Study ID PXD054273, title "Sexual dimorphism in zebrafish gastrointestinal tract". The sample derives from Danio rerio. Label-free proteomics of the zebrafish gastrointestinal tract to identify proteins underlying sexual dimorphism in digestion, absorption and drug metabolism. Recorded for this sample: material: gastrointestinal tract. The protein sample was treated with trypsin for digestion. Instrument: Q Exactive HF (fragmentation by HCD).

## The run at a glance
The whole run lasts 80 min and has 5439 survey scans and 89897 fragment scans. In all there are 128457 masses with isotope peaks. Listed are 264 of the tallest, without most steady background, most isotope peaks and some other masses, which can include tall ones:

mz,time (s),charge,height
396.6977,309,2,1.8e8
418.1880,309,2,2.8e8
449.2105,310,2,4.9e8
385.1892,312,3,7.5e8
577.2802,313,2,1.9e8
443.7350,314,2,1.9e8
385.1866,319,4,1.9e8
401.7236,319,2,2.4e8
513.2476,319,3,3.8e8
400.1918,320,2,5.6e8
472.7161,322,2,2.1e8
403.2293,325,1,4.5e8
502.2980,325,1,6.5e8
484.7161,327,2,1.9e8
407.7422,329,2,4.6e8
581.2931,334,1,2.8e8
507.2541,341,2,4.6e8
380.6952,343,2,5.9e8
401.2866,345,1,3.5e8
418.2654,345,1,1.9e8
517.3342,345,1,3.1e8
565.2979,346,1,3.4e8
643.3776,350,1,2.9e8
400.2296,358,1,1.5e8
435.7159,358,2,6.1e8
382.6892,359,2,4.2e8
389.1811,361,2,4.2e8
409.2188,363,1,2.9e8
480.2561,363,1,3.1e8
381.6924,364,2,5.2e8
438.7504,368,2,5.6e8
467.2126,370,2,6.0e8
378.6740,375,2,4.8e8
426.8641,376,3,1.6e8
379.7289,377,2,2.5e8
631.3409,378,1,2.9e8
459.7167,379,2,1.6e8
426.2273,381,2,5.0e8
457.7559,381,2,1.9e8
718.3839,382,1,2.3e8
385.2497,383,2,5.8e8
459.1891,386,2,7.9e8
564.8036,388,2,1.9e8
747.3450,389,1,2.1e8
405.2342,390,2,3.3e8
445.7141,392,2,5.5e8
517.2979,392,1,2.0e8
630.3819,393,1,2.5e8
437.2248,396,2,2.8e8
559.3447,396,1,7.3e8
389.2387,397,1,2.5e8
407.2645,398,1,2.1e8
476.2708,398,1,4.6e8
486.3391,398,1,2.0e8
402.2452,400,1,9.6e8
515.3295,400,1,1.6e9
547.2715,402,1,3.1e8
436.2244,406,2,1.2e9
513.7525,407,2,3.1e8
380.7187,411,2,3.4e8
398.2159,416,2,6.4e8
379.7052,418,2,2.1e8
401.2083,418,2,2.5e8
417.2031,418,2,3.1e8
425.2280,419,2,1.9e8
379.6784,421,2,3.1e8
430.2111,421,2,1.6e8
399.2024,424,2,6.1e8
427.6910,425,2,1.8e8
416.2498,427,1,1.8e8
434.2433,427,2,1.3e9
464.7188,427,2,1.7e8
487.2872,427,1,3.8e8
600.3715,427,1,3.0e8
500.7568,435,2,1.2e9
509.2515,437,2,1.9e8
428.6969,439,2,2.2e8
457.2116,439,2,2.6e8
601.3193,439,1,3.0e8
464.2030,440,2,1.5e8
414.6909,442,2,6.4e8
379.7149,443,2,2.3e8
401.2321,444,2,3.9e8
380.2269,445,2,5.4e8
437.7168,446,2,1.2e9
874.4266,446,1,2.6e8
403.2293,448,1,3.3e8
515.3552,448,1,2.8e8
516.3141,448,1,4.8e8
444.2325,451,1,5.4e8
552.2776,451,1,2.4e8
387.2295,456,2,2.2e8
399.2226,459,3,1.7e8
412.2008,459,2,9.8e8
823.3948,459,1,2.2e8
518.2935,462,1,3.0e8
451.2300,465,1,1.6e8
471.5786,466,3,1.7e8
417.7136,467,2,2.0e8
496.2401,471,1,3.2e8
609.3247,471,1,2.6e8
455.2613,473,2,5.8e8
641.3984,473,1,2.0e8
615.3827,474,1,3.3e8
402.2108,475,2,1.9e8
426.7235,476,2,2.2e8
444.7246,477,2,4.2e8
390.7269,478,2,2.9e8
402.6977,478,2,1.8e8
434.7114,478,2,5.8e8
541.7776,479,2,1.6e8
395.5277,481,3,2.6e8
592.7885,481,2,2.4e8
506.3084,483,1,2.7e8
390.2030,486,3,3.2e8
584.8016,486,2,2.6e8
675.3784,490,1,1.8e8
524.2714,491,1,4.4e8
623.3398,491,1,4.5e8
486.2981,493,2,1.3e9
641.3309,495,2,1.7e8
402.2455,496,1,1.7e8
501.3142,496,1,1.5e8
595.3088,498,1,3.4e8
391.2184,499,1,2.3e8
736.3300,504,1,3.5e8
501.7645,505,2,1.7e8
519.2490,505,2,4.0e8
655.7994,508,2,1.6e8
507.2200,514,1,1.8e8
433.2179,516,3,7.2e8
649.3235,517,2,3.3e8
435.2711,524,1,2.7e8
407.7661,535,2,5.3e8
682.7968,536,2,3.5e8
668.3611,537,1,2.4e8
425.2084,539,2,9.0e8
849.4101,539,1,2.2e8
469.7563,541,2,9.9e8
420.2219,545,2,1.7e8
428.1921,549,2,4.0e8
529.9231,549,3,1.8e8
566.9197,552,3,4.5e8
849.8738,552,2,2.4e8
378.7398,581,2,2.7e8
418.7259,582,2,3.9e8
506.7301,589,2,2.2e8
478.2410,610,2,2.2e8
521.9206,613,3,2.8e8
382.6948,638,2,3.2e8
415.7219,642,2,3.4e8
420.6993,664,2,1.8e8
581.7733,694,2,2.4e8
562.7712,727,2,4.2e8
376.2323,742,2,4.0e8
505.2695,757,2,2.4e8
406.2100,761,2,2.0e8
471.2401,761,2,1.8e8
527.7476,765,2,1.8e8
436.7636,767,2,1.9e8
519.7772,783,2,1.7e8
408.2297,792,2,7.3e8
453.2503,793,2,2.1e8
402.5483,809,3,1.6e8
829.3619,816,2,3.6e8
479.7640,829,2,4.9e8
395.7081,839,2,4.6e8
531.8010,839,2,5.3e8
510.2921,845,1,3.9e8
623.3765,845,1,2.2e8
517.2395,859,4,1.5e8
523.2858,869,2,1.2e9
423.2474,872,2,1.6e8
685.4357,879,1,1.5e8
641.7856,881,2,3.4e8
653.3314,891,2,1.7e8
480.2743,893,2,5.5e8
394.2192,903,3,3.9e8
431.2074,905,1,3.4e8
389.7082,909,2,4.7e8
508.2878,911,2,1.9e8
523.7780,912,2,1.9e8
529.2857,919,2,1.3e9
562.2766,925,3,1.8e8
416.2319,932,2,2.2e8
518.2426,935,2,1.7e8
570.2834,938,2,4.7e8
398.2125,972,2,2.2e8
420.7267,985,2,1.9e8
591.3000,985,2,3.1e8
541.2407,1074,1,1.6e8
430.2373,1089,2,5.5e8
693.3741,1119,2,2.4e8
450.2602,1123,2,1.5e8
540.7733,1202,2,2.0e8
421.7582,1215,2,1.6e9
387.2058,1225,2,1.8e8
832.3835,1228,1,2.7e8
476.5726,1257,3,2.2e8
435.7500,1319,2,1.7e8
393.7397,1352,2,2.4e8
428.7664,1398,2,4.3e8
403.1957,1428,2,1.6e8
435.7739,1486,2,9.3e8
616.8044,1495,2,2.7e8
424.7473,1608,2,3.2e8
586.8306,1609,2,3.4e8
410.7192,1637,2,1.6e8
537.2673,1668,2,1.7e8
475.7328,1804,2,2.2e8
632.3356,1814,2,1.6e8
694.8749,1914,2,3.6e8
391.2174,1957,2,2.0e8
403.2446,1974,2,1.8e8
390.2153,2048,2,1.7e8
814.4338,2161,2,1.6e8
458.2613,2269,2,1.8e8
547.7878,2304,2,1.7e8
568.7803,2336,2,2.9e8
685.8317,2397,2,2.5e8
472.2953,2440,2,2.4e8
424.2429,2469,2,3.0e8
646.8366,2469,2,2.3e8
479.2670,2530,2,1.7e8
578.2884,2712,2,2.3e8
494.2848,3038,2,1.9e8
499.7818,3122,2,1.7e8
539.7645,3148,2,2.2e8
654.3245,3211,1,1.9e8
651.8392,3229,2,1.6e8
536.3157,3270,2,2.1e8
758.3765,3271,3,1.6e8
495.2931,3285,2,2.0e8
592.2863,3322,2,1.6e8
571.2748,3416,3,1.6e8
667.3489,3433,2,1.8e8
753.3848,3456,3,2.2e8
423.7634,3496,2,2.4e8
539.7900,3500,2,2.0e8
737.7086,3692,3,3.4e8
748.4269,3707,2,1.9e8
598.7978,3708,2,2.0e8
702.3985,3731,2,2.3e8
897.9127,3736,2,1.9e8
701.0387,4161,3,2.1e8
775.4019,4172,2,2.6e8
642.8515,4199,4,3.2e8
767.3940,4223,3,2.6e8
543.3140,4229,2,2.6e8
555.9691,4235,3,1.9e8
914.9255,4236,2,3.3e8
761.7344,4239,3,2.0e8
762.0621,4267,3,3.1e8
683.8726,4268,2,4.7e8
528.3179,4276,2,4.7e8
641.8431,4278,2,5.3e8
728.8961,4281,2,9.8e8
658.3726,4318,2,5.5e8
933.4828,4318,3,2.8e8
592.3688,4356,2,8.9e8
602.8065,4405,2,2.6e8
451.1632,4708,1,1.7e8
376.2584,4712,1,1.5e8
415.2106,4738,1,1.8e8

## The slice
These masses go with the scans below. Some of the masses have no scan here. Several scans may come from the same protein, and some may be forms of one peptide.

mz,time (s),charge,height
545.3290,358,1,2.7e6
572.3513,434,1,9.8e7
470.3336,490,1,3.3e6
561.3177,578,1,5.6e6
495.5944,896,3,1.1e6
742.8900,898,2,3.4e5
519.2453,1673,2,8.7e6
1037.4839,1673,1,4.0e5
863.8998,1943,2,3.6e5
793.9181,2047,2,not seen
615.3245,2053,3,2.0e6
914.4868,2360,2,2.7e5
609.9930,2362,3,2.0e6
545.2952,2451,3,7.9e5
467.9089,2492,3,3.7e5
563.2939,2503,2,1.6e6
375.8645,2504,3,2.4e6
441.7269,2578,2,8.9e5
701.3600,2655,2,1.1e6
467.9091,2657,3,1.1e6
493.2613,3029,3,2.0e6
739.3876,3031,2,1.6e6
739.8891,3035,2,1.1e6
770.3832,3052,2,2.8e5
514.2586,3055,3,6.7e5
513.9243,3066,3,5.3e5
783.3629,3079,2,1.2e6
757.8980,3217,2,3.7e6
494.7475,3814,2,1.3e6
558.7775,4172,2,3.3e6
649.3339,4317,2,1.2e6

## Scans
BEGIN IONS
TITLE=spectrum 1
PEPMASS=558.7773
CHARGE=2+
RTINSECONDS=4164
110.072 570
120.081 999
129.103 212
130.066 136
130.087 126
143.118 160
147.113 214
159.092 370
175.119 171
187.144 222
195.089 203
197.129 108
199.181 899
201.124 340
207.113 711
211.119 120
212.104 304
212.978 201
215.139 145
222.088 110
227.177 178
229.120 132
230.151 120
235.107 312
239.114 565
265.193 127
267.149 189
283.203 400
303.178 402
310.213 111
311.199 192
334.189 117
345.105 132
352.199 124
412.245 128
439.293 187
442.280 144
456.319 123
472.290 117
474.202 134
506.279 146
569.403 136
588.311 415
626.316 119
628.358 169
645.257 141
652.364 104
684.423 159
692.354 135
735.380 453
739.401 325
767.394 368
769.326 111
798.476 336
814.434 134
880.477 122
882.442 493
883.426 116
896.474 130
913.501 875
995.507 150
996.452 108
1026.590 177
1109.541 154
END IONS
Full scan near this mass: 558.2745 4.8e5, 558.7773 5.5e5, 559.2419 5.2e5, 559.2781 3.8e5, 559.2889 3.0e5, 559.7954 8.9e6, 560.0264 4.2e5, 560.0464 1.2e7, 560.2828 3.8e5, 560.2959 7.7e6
Ions assigned: 175.119 [y1], 303.178 [y2], 588.311 [y5], 735.380 [y6], 882.442 [y7], 235.107 [b2], 207.113 [a2], 120.081 [imm F]
Matches:
#1 SFFFGIDQR, probability 99%
From: Si:dkey-256h2.1 (si:dkey-256h2.1, F1Q727)

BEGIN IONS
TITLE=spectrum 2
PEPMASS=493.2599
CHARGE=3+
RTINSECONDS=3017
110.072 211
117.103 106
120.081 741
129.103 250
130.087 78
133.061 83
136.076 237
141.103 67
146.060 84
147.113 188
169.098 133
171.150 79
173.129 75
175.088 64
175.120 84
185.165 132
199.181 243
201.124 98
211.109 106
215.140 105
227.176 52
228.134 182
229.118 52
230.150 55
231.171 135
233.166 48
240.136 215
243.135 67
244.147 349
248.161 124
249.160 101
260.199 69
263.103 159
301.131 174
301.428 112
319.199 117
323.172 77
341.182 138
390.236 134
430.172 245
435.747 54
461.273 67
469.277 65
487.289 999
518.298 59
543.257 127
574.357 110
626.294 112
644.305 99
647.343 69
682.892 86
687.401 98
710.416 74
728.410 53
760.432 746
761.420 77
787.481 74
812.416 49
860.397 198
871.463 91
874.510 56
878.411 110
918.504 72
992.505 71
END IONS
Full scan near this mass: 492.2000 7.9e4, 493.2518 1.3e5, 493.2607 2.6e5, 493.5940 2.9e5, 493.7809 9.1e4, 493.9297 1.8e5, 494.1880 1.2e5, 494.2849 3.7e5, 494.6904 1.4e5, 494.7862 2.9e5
Ions assigned: 147.113 [y1], 248.161 [y2], 319.199 [y3], 390.236 [y4], 487.289 [y5], 244.147 [y5^2], 687.401 [y7], 301.131 [b2], 430.172 [b3], 543.257 [b4], 644.305 [b5], 878.411 [b7], 129.103 [y1-H2O], 130.087 [y1-NH3], 230.150 [y2-H2O], 469.277 [y5-H2O], 918.504 [y9-NH3], 626.294 [b5-H2O], 860.397 [b7-H2O], 141.103 [int(PA-CO)], 169.098 [int(PA)], 173.129 [int(SI-CO)], 201.124 [int(SI)], 215.140 [int(IT)], 240.136 [int(PAA)], 243.135 [int(EI)], 341.182 [int(PAAT)], 110.072 [imm H], 120.081 [imm F], 136.076 [imm Y]
Matches:
#1 YHEITFSIPAATK, probability 99%
From: Si:dkey-256h2.1 (si:dkey-256h2.1, F1Q727)

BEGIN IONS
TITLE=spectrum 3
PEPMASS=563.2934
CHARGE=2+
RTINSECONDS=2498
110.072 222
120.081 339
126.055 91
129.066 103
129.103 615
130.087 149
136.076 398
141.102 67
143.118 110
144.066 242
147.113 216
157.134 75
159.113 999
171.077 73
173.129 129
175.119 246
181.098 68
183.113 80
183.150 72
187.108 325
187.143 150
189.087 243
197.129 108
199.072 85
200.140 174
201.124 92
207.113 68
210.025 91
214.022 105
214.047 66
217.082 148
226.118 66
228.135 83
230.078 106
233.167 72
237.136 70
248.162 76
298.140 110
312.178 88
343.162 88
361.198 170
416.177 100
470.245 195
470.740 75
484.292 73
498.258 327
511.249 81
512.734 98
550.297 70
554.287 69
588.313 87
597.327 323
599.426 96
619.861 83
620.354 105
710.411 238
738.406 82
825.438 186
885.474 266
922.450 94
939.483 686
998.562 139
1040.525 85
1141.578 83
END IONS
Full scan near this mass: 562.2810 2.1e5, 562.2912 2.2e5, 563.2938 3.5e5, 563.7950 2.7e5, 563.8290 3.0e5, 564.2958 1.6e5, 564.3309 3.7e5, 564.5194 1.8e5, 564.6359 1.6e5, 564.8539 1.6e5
Ions assigned: 175.119 [y1], 361.198 [y2], 498.258 [y3], 597.327 [y4], 710.411 [y5], 825.438 [y6], 939.483 [y7], 470.245 [y7^2], 187.108 [b2], 416.177 [b4], 922.450 [y7-NH3], 511.249 [b5-H2O], 159.113 [a2], 554.287 [prec-H2O^2], 230.078 [int(ND)], 237.136 [int(VH)], 343.162 [int(NDL)], 110.072 [imm H]
Matches:
#1 SVNDLVHWR, probability 99%
From: Reticulon (rtn3, Q7ZUD6)

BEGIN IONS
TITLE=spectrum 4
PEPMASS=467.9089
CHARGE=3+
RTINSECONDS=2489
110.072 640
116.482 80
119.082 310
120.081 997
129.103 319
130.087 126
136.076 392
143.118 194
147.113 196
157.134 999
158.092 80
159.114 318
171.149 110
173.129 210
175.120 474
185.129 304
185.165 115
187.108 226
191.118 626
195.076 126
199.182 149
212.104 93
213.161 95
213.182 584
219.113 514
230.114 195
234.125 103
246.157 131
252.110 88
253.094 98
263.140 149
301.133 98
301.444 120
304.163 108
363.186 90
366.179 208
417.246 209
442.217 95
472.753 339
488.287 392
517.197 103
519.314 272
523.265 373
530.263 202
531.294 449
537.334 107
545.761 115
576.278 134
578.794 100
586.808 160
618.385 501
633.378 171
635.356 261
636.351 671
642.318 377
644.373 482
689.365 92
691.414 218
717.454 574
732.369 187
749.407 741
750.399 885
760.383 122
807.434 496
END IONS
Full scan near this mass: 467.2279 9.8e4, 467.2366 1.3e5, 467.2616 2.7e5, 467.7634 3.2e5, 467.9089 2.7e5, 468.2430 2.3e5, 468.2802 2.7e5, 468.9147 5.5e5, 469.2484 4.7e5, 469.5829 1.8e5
Ions assigned: 175.120 [y1], 246.157 [y2], 531.294 [y4], 644.373 [y5], 807.434 [y6], 472.753 [y7^2], 530.263 [y8^2], 586.808 [y9^2], 230.114 [b2], 578.794 [b9^2], 158.092 [y1-NH3], 642.318 [y10-NH3^2], 212.104 [b2-H2O], 366.179 [int(IDH)], 110.072 [imm H], 136.076 [imm Y]
Matches:
#1 TQIDHYID[Carbamidomethyl]IAR, probability 75%
From: Reticulon (rtn3, Q7ZUD6), if the peptide is right

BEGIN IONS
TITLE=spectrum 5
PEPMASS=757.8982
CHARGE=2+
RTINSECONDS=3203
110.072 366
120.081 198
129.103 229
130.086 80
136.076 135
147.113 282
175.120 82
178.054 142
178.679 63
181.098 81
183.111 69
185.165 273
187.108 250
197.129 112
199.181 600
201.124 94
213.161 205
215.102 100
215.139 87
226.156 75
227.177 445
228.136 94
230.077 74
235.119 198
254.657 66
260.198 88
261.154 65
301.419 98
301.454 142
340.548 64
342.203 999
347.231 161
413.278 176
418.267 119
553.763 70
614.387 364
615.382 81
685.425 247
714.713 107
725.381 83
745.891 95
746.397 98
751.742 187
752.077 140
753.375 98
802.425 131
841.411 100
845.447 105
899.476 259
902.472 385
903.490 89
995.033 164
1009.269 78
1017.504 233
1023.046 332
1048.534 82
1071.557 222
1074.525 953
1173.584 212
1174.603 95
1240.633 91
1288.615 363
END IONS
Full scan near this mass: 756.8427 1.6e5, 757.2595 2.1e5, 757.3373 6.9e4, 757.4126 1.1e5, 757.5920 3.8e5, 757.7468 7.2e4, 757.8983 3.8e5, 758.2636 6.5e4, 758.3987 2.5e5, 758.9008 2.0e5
Ions assigned: 147.113 [y1], 260.198 [y2], 347.231 [y3], 418.267 [y4], 614.387 [y6], 685.425 [y7], 845.447 [y8], 902.472 [y9], 1017.504 [y10], 1074.525 [y11], 1173.584 [y12], 1288.615 [y13], 227.177 [b2], 342.203 [b3], 129.103 [y1-H2O], 130.086 [y1-NH3], 199.181 [a2], 183.111 [int(SL-H2O)], 187.108 [int(DV-CO)], 197.129 [int(PV)], 201.124 [int(SL)], 215.102 [int(DV)], 230.077 [int(GDG)]
Matches:
#1 LLDVGDGC[Carbamidomethyl]APVASLK, probability 99%
From: Si:dkey-256h2.1 (si:dkey-256h2.1, F1Q727)

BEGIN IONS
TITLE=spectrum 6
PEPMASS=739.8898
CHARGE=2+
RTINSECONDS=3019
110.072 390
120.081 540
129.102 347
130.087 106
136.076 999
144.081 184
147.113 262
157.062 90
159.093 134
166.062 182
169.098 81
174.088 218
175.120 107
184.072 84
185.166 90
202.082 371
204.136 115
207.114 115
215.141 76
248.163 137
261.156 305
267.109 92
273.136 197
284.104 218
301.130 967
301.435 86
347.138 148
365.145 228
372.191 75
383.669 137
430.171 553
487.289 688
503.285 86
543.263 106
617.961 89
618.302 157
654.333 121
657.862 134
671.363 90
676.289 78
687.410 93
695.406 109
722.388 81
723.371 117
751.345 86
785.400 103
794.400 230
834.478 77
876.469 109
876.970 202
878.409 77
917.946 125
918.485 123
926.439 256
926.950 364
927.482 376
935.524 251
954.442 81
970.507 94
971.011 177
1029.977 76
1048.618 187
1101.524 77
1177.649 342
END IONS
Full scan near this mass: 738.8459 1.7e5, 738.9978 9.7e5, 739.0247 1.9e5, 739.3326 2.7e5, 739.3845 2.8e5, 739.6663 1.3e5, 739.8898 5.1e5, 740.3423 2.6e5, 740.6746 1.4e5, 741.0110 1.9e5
Ions assigned: 147.113 [y1], 248.163 [y2], 487.289 [y5], 687.410 [y7], 834.478 [y8], 935.524 [y9], 1048.618 [y10], 1177.649 [y11], 657.862 [y12^2], 301.130 [b2], 430.171 [b3], 543.263 [b4], 878.409 [b7], 129.102 [y1-H2O], 130.087 [y1-NH3], 918.485 [y9-NH3], 273.136 [a2], 169.098 [int(PA)], 215.141 [int(IT)], 267.109 [int(HE)], 110.072 [imm H], 120.081 [imm F], 136.076 [imm Y]
Matches:
#1 YHEITFSIPAATK selected as M+1, probability 99%
From: Si:dkey-256h2.1 (si:dkey-256h2.1, F1Q727)

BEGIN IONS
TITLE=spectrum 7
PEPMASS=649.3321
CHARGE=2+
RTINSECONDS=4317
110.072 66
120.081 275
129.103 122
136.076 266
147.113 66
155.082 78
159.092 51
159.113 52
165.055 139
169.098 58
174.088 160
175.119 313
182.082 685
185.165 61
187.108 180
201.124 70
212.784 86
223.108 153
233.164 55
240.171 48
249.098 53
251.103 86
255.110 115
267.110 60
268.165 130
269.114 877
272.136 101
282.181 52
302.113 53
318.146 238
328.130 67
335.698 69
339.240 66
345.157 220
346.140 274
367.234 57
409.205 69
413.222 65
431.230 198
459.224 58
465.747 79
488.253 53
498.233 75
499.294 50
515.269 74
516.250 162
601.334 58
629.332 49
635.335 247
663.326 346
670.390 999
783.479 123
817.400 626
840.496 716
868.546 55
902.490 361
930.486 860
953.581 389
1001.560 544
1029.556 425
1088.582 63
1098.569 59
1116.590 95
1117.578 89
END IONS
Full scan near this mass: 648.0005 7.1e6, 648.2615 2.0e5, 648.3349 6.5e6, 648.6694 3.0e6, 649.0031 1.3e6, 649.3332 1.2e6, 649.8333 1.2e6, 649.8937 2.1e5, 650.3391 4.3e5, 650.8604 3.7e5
Ions assigned: 182.082 [y1], 269.114 [y2], 635.335 [y6], 272.136 [b2], 663.326 [b5], 817.400 [b7], 409.205 [b7^2], 930.486 [b8], 465.747 [b8^2], 1029.556 [b9], 1116.590 [b10], 251.103 [y2-H2O], 255.110 [b2-NH3], 1098.569 [b10-H2O], 902.490 [a8], 1001.560 [a9], 155.082 [int(PG)], 159.113 [int(VS-CO)], 169.098 [int(VS-H2O)], 187.108 [int(VS)], 268.165 [int(PGL)], 367.234 [int(PGLV)], 120.081 [imm F], 136.076 [imm Y]
Matches:
#1 DRPFFPGLVSY, probability 99%
From: NME/NM23 nucleoside diphosphate kinase 2a isoform X1 (nme2a, A0A8M9QIK4)

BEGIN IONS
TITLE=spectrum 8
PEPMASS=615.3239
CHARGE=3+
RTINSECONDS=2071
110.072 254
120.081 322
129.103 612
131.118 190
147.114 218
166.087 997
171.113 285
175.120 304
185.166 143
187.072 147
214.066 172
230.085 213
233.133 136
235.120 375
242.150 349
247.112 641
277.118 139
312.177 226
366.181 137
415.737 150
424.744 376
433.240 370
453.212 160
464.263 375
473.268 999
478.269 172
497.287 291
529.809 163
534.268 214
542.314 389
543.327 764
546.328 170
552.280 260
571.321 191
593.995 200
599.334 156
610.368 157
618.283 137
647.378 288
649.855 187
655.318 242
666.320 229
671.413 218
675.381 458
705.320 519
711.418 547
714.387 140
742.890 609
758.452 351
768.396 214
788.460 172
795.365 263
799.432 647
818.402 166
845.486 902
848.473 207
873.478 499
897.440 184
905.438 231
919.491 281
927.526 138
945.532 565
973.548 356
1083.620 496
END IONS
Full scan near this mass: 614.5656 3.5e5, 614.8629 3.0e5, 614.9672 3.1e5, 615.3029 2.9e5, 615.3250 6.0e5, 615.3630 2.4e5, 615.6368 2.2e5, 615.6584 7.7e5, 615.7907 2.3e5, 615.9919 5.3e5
Ions assigned: 175.120 [y1], 543.327 [y5], 671.413 [y6], 758.452 [y7], 873.478 [y8], 1083.620 [y10], 542.314 [y10^2], 599.334 [y11^2], 649.855 [y12^2], 714.387 [y13^2], 742.890 [y14^2], 799.432 [y15^2], 247.112 [b2], 593.995 [prec-CH4SO^3]
Matches:
#1 VM[Oxidation]LGETNPIDSKPGTIR, probability 99%
From: NME/NM23 nucleoside diphosphate kinase 2a isoform X1 (nme2a, A0A8M9QIK4)
Probable second peptide in the scan: HDLSVNEEGSQTISAQK [z=3] - 147.114 [y1], 366.181 [b3], 433.240 [y4], 453.212 [b4], 546.328 [y5], 552.280 [b5], 647.378 [y6], 666.320 [b6], 795.365 [b7], 919.491 [y9]

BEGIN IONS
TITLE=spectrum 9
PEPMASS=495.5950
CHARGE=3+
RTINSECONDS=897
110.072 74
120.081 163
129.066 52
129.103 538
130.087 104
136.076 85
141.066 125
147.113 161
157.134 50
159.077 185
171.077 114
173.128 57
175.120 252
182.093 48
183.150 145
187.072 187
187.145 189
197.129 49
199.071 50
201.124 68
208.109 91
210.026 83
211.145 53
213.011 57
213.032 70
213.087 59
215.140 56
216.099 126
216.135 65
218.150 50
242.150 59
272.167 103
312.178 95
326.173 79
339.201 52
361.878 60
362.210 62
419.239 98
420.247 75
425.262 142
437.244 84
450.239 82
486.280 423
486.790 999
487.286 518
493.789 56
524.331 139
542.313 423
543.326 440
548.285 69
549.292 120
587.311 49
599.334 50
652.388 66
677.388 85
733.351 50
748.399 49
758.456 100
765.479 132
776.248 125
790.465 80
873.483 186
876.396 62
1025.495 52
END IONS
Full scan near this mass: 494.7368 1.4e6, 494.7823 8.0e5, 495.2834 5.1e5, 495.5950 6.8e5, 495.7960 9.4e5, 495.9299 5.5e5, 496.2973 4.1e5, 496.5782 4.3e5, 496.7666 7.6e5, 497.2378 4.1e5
Compared with scan 8, this peptide measures about 359.19 Da lighter. Shared peaks include that scan's y1, y5, y7, y8, y10^2 and y11^2.
Ions assigned: 175.120 [y1], 543.326 [y5], 272.167 [y5^2], 758.456 [y7], 873.483 [y8], 437.244 [y8^2], 493.789 [y9^2], 542.313 [y10^2], 599.334 [y11^2], 187.072 [b2], 159.077 [a2], 326.173 [int(PID)]
Matches:
#1 GETNPIDSKPGTIR, probability 99%
From: NME/NM23 nucleoside diphosphate kinase 2a isoform X1 (nme2a, A0A8M9QIK4)

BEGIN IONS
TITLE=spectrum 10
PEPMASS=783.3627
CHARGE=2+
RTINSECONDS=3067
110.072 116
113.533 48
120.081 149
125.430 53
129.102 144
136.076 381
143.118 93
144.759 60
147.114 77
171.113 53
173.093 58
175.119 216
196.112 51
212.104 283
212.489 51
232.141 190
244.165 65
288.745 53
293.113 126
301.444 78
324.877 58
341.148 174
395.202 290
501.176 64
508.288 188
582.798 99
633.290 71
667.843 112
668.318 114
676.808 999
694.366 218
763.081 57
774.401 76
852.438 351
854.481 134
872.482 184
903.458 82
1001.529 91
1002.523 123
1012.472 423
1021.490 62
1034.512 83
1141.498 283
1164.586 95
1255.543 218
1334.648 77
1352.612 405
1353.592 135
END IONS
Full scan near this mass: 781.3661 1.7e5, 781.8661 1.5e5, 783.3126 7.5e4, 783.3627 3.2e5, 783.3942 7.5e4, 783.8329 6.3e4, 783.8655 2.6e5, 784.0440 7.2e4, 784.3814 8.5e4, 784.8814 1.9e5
Ions assigned: 175.119 [y1], 232.141 [y2], 395.202 [y3], 508.288 [y4], 694.366 [y5], 852.438 [y7], 1012.472 [y8], 1141.498 [y9], 1255.543 [y10], 1352.612 [y11], 676.808 [y11^2], 196.112 [b3-H2O], 212.104 [int(PN)], 341.148 [int(PNE)], 501.176 [int(PNEC[Carbamidomethyl])], 136.076 [imm Y]
Matches:
#1 GGVPNEC[Carbamidomethyl]GTWLYGR, probability 99%
From: Si:dkey-256h2.1 (si:dkey-256h2.1, F1Q727)

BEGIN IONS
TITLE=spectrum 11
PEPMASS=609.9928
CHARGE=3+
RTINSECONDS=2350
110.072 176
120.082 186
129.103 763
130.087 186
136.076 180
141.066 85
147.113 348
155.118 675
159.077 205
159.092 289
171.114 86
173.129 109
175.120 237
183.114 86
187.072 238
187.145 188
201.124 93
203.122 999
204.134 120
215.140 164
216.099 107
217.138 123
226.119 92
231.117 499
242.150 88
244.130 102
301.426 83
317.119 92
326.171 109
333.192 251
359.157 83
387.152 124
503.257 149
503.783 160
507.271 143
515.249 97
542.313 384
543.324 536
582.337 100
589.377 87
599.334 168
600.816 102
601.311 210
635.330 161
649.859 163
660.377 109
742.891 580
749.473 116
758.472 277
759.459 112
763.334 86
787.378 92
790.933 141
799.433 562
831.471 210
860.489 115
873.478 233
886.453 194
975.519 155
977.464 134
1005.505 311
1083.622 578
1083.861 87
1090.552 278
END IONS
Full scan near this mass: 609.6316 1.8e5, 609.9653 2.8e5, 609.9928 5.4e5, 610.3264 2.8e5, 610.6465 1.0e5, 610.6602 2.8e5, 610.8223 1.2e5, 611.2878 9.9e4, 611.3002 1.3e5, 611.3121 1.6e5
Against scan 8, this peptide measures about 15.99 Da lighter. Recurring here: that scan's y5, y8, y10, y10^2, y11^2, y12^2, y14^2 and y15^2. Moved by the same mass: scan 8's b2 to 231.117.
Ions assigned: 175.120 [y1], 543.324 [y5], 873.478 [y8], 1083.622 [y10], 542.313 [y10^2], 599.334 [y11^2], 649.859 [y12^2], 742.891 [y14^2], 799.433 [y15^2], 231.117 [b2], 203.122 [a2], 326.171 [int(PID)]
Matches:
#1 VMLGETNPIDSKPGTIR, probability 99%
From: NME/NM23 nucleoside diphosphate kinase 2a isoform X1 (nme2a, A0A8M9QIK4)

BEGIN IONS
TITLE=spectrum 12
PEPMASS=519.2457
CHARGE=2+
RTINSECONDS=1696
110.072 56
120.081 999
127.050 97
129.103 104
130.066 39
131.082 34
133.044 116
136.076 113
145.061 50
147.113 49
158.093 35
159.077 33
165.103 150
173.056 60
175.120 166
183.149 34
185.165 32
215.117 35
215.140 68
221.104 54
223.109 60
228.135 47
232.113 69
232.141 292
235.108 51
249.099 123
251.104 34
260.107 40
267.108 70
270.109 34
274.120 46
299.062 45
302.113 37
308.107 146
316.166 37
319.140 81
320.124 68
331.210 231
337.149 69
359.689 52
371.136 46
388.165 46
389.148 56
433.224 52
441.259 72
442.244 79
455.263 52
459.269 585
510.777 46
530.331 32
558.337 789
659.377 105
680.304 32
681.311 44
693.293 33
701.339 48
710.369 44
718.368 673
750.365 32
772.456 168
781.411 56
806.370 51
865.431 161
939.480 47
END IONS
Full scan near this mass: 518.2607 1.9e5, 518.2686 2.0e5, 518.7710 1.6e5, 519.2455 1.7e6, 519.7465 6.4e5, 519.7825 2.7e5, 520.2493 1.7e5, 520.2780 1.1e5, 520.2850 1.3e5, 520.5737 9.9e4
Ions assigned: 175.120 [y1], 232.141 [y2], 331.210 [y3], 459.269 [y4], 558.337 [y5], 718.368 [y6], 359.689 [y6^2], 865.431 [y7], 433.224 [y7^2], 173.056 [b2], 320.124 [b3], 158.093 [y1-NH3], 215.117 [y2-NH3], 441.259 [y4-H2O], 442.244 [y4-NH3], 701.339 [y6-NH3], 302.113 [b3-H2O], 145.061 [a2], 228.135 [int(VQ)], 232.113 [int(C[Carbamidomethyl]V-CO)], 260.107 [int(C[Carbamidomethyl]V)], 308.107 [int(FC[Carbamidomethyl])], 388.165 [int(C[Carbamidomethyl]VQ)], 120.081 [imm F], 133.044 [imm C(cam)]
Matches:
#1 GDFC[Carbamidomethyl]VQVGR, probability 99%
From: NME/NM23 nucleoside diphosphate kinase 2a isoform X1 (nme2a, A0A8M9QIK4)

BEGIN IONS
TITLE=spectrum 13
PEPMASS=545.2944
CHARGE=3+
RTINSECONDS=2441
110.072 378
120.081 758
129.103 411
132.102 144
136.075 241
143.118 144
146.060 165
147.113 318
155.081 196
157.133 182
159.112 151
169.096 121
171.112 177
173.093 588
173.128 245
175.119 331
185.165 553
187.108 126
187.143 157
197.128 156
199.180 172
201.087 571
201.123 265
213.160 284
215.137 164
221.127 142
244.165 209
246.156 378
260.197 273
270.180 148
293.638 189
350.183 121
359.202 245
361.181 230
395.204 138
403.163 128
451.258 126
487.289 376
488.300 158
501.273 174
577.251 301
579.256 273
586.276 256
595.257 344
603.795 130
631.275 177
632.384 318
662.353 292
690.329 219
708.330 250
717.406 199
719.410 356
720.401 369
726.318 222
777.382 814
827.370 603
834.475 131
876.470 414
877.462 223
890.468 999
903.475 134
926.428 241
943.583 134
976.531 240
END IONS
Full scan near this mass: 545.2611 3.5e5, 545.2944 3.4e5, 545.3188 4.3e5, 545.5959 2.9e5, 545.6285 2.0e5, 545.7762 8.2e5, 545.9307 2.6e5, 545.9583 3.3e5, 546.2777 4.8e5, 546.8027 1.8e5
Relative to scan 2, this peptide measures about 156.10 Da heavier. The peaks in common include that scan's y1 and y5. Moved by the same mass: scan 2's b3 to 586.276 (b4 here).
Ions assigned: 147.113 [y1], 487.289 [y5], 834.475 [y8], 586.276 [b4], 293.638 [b4^2], 350.183 [b5^2], 129.103 [y1-H2O], 187.108 [y4-NH3^2], 110.072 [imm H], 120.081 [imm F], 136.075 [imm Y]
Matches:
#1 RYHEITFSIPAATK, probability 90%
From: Si:dkey-256h2.1 (si:dkey-256h2.1, F1Q727)

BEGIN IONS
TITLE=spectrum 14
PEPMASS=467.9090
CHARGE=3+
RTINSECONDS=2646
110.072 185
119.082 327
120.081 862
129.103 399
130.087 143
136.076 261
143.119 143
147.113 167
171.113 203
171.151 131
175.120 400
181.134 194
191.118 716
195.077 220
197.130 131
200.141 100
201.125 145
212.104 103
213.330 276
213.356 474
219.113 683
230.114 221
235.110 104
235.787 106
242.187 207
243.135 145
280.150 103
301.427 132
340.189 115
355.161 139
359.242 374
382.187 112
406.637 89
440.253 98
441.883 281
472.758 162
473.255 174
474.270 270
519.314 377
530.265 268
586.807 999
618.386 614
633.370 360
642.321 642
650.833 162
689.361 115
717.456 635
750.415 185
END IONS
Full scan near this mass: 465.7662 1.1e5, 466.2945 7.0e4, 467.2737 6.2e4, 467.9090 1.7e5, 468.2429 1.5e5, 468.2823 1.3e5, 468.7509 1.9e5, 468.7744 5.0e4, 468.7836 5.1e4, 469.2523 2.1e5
Ions assigned: 175.120 [y1], 359.242 [y3], 474.270 [y4], 750.415 [y6], 472.758 [y7^2], 530.265 [y8^2], 586.807 [y9^2], 650.833 [y10^2], 230.114 [b2], 642.321 [y10-NH3^2], 212.104 [b2-H2O], 110.072 [imm H], 136.076 [imm Y]
Matches:
#1 TQIDH[Carbamidomethyl]YIDIAR, probability 70%
#2 TQID[Carbamidomethyl]HYIDIAR, probability 5%
Same sequence; the site is what is uncertain.
From: Reticulon (rtn3, Q7ZUD6), if the peptide is right

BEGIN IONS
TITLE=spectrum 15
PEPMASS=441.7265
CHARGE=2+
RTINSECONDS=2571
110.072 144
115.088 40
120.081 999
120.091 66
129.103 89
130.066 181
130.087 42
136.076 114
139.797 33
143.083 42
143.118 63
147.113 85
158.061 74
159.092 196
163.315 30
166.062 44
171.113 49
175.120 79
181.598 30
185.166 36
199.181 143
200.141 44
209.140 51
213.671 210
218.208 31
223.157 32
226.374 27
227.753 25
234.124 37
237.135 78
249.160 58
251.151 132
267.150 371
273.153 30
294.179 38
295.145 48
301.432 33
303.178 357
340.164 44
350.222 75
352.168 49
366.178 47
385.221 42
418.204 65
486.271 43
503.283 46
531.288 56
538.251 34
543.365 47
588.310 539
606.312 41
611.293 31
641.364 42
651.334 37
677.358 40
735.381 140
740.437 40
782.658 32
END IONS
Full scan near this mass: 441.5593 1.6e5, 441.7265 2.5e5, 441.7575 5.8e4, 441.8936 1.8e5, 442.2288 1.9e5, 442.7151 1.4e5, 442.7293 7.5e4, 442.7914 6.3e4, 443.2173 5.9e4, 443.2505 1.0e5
Relative to scan 1, the neutral mass is about 234.10 Da lighter. The peaks in common include that scan's y1, y2, y5 and y6.
Ions assigned: 175.120 [y1], 303.178 [y2], 418.204 [y3], 531.288 [y4], 588.310 [y5], 735.381 [y6], 295.145 [b2], 352.168 [b3], 267.150 [a2], 143.118 [int(GI-CO)], 171.113 [int(GI)], 120.081 [imm F]
Matches:
#1 FFGIDQR, probability 99%
From: Si:dkey-256h2.1 (si:dkey-256h2.1, F1Q727)

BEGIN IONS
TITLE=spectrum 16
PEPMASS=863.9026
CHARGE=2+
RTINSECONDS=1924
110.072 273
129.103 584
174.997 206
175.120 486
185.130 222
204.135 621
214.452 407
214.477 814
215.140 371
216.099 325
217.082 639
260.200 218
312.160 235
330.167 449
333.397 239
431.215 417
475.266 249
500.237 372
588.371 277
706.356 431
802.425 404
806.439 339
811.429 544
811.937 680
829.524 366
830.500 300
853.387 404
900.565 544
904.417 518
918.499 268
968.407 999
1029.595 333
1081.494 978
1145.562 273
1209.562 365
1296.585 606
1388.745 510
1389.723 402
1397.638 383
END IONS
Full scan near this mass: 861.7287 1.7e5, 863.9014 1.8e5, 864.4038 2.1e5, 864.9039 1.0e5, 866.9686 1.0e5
Ions assigned: 175.120 [y1], 475.266 [y4], 706.356 [y7], 853.387 [y8], 968.407 [y9], 1081.494 [y10], 1209.562 [y11], 1296.585 [y12], 1397.638 [y13], 217.082 [b2], 330.167 [b3], 431.215 [b4], 904.417 [y9-CH4SO], 1145.562 [y11-CH4SO], 312.160 [b3-H2O], 500.237 [b5-H2O], 215.140 [int(IT)], 216.099 [int(SQ)]
Matches:
#1 TDITSQLDM[Oxidation]SGSNSVR, probability 99%
From: Si:dkey-256h2.1 (si:dkey-256h2.1, F1Q727)

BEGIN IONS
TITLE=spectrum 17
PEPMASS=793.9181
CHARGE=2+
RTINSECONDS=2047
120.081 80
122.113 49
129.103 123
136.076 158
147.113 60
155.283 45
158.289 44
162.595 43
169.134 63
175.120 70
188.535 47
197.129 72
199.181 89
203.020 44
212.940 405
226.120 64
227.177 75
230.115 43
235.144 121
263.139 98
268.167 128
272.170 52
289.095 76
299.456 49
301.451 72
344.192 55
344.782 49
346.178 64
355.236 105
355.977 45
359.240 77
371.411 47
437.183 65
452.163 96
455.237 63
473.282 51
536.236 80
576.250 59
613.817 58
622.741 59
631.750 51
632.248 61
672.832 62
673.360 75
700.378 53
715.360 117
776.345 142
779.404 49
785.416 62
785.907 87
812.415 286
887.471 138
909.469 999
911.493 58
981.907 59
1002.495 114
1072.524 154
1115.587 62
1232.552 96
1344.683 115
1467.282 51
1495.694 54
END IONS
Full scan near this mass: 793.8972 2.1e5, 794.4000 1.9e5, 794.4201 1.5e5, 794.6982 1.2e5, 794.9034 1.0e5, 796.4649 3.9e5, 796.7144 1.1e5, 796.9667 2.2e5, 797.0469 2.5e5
Ions assigned: 175.120 [y1], 359.240 [y3], 887.471 [y7], 1002.495 [y8], 1115.587 [y9], 1344.683 [y11], 344.192 [b3], 613.817 [y10-NH3^2], 226.120 [b2-NH3], 785.416 [prec-NH3^2], 136.076 [imm Y]
Matches:
#1 NKTQIDHYIDIAR, probability 98%
From: Reticulon (rtn3, Q7ZUD6)
Probable second peptide in the scan: LLQC[Carbamidomethyl]YPPPEDGAVK [z=2] - 147.113 [y1], 227.177 [b2], 355.236 [b3], 715.360 [y7], 812.415 [y8], 909.469 [y9], 1072.524 [y10], 1232.552 [y11]

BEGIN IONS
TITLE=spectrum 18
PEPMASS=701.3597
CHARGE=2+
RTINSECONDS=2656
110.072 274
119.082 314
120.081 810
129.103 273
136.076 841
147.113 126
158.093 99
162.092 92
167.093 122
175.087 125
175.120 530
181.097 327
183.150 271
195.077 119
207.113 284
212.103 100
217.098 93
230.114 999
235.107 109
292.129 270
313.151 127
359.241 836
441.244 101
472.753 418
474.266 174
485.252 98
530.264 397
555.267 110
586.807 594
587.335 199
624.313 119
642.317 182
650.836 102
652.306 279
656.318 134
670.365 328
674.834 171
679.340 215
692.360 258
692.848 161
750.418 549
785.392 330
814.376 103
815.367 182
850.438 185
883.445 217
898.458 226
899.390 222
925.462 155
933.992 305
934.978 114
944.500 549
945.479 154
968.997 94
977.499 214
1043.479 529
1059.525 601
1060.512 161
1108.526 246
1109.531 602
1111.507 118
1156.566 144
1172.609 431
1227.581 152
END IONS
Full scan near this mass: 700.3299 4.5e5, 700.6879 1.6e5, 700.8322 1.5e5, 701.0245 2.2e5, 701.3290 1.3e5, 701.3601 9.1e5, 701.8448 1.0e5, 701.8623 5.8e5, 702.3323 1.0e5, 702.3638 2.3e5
Ions assigned: 175.120 [y1], 359.241 [y3], 474.266 [y4], 750.418 [y6], 944.500 [y7], 472.753 [y7^2], 1059.525 [y8], 530.264 [y8^2], 1172.609 [y9], 586.807 [y9^2], 650.836 [y10^2], 230.114 [b2], 652.306 [b5], 815.367 [b6], 1043.479 [b8], 1156.566 [b9], 158.093 [y1-NH3], 642.317 [y10-NH3^2], 212.103 [b2-H2O], 624.313 [a5], 692.360 [prec-H2O^2], 692.848 [prec-NH3^2], 110.072 [imm H], 136.076 [imm Y]
Matches:
#1 TQIDH[Carbamidomethyl]YIDIAR, probability 75%
From: Reticulon (rtn3, Q7ZUD6), if the peptide is right

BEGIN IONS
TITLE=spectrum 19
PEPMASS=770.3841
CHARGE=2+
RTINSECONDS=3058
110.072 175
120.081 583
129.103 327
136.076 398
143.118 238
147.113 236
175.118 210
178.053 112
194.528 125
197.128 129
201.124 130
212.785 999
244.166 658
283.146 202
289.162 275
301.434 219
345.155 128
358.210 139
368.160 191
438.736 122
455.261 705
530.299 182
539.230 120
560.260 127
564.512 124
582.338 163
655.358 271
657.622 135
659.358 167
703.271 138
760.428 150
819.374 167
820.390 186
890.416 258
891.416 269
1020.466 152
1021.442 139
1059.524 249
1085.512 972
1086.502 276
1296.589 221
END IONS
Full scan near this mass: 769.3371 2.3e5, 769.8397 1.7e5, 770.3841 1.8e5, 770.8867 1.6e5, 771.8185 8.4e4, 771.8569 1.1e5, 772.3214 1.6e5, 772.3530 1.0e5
Ions assigned: 147.113 [y1], 244.166 [y2], 358.210 [y3], 455.261 [y4], 1059.524 [y9], 368.160 [b3], 1085.512 [b9], 1296.589 [b11], 129.103 [y1-H2O], 283.146 [a2], 120.081 [imm F], 136.076 [imm Y]
Matches:
#1 YFGLFEGRDPNPK, probability 99%
From: Si:dkey-256h2.1 (si:dkey-256h2.1, F1Q727)

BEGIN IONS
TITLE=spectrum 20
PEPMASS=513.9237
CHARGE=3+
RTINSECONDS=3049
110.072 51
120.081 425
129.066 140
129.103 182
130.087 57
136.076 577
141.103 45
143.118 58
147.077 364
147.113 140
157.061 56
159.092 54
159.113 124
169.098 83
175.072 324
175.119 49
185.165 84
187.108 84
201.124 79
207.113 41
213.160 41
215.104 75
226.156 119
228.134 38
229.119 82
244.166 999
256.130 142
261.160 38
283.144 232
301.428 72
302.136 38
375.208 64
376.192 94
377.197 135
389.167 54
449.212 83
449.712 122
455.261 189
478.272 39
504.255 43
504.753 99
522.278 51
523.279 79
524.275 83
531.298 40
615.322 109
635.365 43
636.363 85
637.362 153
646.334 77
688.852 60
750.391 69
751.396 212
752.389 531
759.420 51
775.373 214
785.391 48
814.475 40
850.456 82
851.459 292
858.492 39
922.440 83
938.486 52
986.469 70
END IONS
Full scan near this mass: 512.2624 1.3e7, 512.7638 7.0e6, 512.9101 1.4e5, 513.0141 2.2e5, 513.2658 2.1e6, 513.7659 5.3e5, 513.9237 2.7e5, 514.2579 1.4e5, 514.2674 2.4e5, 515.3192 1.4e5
Same neutral mass as scan 19, in a different charge state and at about the same time. The peaks in common include that scan's y1, y2 and y4.
Ions assigned: 147.113 [y1], 244.166 [y2], 455.261 [y4], 228.134 [y4^2], 615.322 [y11^2], 688.852 [y12^2], 129.103 [y1-H2O], 130.087 [y1-NH3], 226.156 [y2-H2O], 283.144 [a2], 120.081 [imm F], 136.076 [imm Y]
Matches:
#1 YFGLFEGRDPNPK, probability 90%
From: Si:dkey-256h2.1 (si:dkey-256h2.1, F1Q727)

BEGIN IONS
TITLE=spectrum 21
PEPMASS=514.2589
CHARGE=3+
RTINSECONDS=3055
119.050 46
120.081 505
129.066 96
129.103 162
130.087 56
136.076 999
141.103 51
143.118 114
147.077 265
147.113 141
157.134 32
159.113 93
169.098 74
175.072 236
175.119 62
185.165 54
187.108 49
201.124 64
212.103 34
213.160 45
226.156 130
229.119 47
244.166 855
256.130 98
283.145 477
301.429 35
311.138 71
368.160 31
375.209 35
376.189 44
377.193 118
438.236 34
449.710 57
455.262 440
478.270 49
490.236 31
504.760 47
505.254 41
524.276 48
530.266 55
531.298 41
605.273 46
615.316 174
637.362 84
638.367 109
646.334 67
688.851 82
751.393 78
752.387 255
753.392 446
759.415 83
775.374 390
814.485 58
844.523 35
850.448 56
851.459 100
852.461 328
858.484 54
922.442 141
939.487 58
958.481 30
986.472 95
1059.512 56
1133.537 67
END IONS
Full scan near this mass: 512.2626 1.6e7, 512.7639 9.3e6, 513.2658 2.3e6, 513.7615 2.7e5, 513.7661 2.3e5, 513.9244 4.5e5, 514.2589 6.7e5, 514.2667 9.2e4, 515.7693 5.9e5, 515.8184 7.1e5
Ions assigned: 147.113 [y1], 244.166 [y2], 455.262 [y4], 1059.512 [y9], 530.266 [y9^2], 615.316 [y11^2], 688.851 [y12^2], 311.138 [b2], 368.160 [b3], 129.103 [y1-H2O], 130.087 [y1-NH3], 226.156 [y2-H2O], 438.236 [y4-NH3], 283.145 [a2], 212.103 [int(PN)], 120.081 [imm F], 136.076 [imm Y]
Matches:
#1 YFGLFEGRDPNPK selected as M+1, probability 98%
From: Si:dkey-256h2.1 (si:dkey-256h2.1, F1Q727)

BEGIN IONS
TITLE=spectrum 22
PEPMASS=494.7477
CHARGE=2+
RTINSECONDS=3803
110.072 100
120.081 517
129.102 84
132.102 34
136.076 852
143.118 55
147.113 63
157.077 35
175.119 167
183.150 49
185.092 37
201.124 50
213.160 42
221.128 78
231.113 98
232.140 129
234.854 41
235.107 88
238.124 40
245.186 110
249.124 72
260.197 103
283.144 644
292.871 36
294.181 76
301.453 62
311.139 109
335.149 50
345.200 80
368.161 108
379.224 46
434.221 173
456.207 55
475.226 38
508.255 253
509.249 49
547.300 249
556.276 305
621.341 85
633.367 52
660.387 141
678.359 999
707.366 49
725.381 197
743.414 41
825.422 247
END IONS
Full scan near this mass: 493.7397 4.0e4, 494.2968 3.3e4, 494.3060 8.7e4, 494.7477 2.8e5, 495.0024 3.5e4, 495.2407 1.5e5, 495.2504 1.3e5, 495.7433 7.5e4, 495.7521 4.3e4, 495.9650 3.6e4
Ions assigned: 175.119 [y1], 232.140 [y2], 508.255 [y4], 621.341 [y5], 678.359 [y6], 825.422 [y7], 311.139 [b2], 368.161 [b3], 283.144 [a2], 120.081 [imm F], 136.076 [imm Y]
Matches:
#1 YFGLFEGR, probability 99%
From: Si:dkey-256h2.1 (si:dkey-256h2.1, F1Q727)

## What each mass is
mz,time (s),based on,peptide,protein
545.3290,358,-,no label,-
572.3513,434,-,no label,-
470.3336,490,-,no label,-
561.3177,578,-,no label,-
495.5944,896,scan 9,GETNPIDSKPGTIR,nme2a
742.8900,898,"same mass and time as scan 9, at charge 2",GETNPIDSKPGTIR,nme2a
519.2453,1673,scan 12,GDFC[Carbamidomethyl]VQVGR,nme2a
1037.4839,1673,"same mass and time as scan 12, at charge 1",GDFC[Carbamidomethyl]VQVGR,nme2a
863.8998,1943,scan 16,TDITSQLDM[Oxidation]SGSNSVR,si:dkey-256h2.1
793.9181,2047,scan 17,NKTQIDHYIDIAR,rtn3
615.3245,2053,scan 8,VM[Oxidation]LGETNPIDSKPGTIR,nme2a
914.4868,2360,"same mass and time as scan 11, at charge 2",VMLGETNPIDSKPGTIR,nme2a
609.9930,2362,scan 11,VMLGETNPIDSKPGTIR,nme2a
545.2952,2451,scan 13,RYHEITFSIPAATK,si:dkey-256h2.1
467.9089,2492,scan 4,TQIDHYID[Carbamidomethyl]IAR (uncertain),"rtn3, if the peptide is right"
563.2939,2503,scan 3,SVNDLVHWR,rtn3
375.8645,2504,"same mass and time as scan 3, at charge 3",SVNDLVHWR,rtn3
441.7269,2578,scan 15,FFGIDQR,si:dkey-256h2.1
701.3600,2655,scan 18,TQIDH[Carbamidomethyl]YIDIAR (uncertain),"rtn3, if the peptide is right"
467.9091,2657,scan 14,TQIDH[Carbamidomethyl]YIDIAR (uncertain),"rtn3, if the peptide is right"
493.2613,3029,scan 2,YHEITFSIPAATK,si:dkey-256h2.1
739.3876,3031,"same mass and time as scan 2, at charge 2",YHEITFSIPAATK,si:dkey-256h2.1
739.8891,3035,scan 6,YHEITFSIPAATK selected as M+1,si:dkey-256h2.1
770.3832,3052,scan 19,YFGLFEGRDPNPK,si:dkey-256h2.1
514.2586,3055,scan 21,YFGLFEGRDPNPK selected as M+1,si:dkey-256h2.1
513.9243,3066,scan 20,YFGLFEGRDPNPK,si:dkey-256h2.1
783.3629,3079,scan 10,GGVPNEC[Carbamidomethyl]GTWLYGR,si:dkey-256h2.1
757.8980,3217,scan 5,LLDVGDGC[Carbamidomethyl]APVASLK,si:dkey-256h2.1
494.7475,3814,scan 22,YFGLFEGR,si:dkey-256h2.1
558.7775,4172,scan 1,SFFFGIDQR,si:dkey-256h2.1
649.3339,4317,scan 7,DRPFFPGLVSY,nme2a

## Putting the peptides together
- Scans 1, 2, 5, 6, 10, 13, 15, 16, 19, 20, 21 and 22: 9 peptides of Si:dkey-256h2.1 (si:dkey-256h2.1, F1Q727). These scans cover residues 222-236, 322-330, 522-535, 591-604 and 618-646 of its 662 residues.
- Scans 3 and 17: 2 peptides of Reticulon (rtn3, Q7ZUD6). These scans cover residues 31-39 and 185-197 of its 221 residues. Scans 4, 14 and 18 may belong here too.
- Scans 7, 8, 9, 11 and 12: 4 peptides of NME/NM23 nucleoside diphosphate kinase 2a isoform X1 (nme2a, A0A8M9QIK4). These scans cover residues 83-93 and 115-140 of its 178 residues.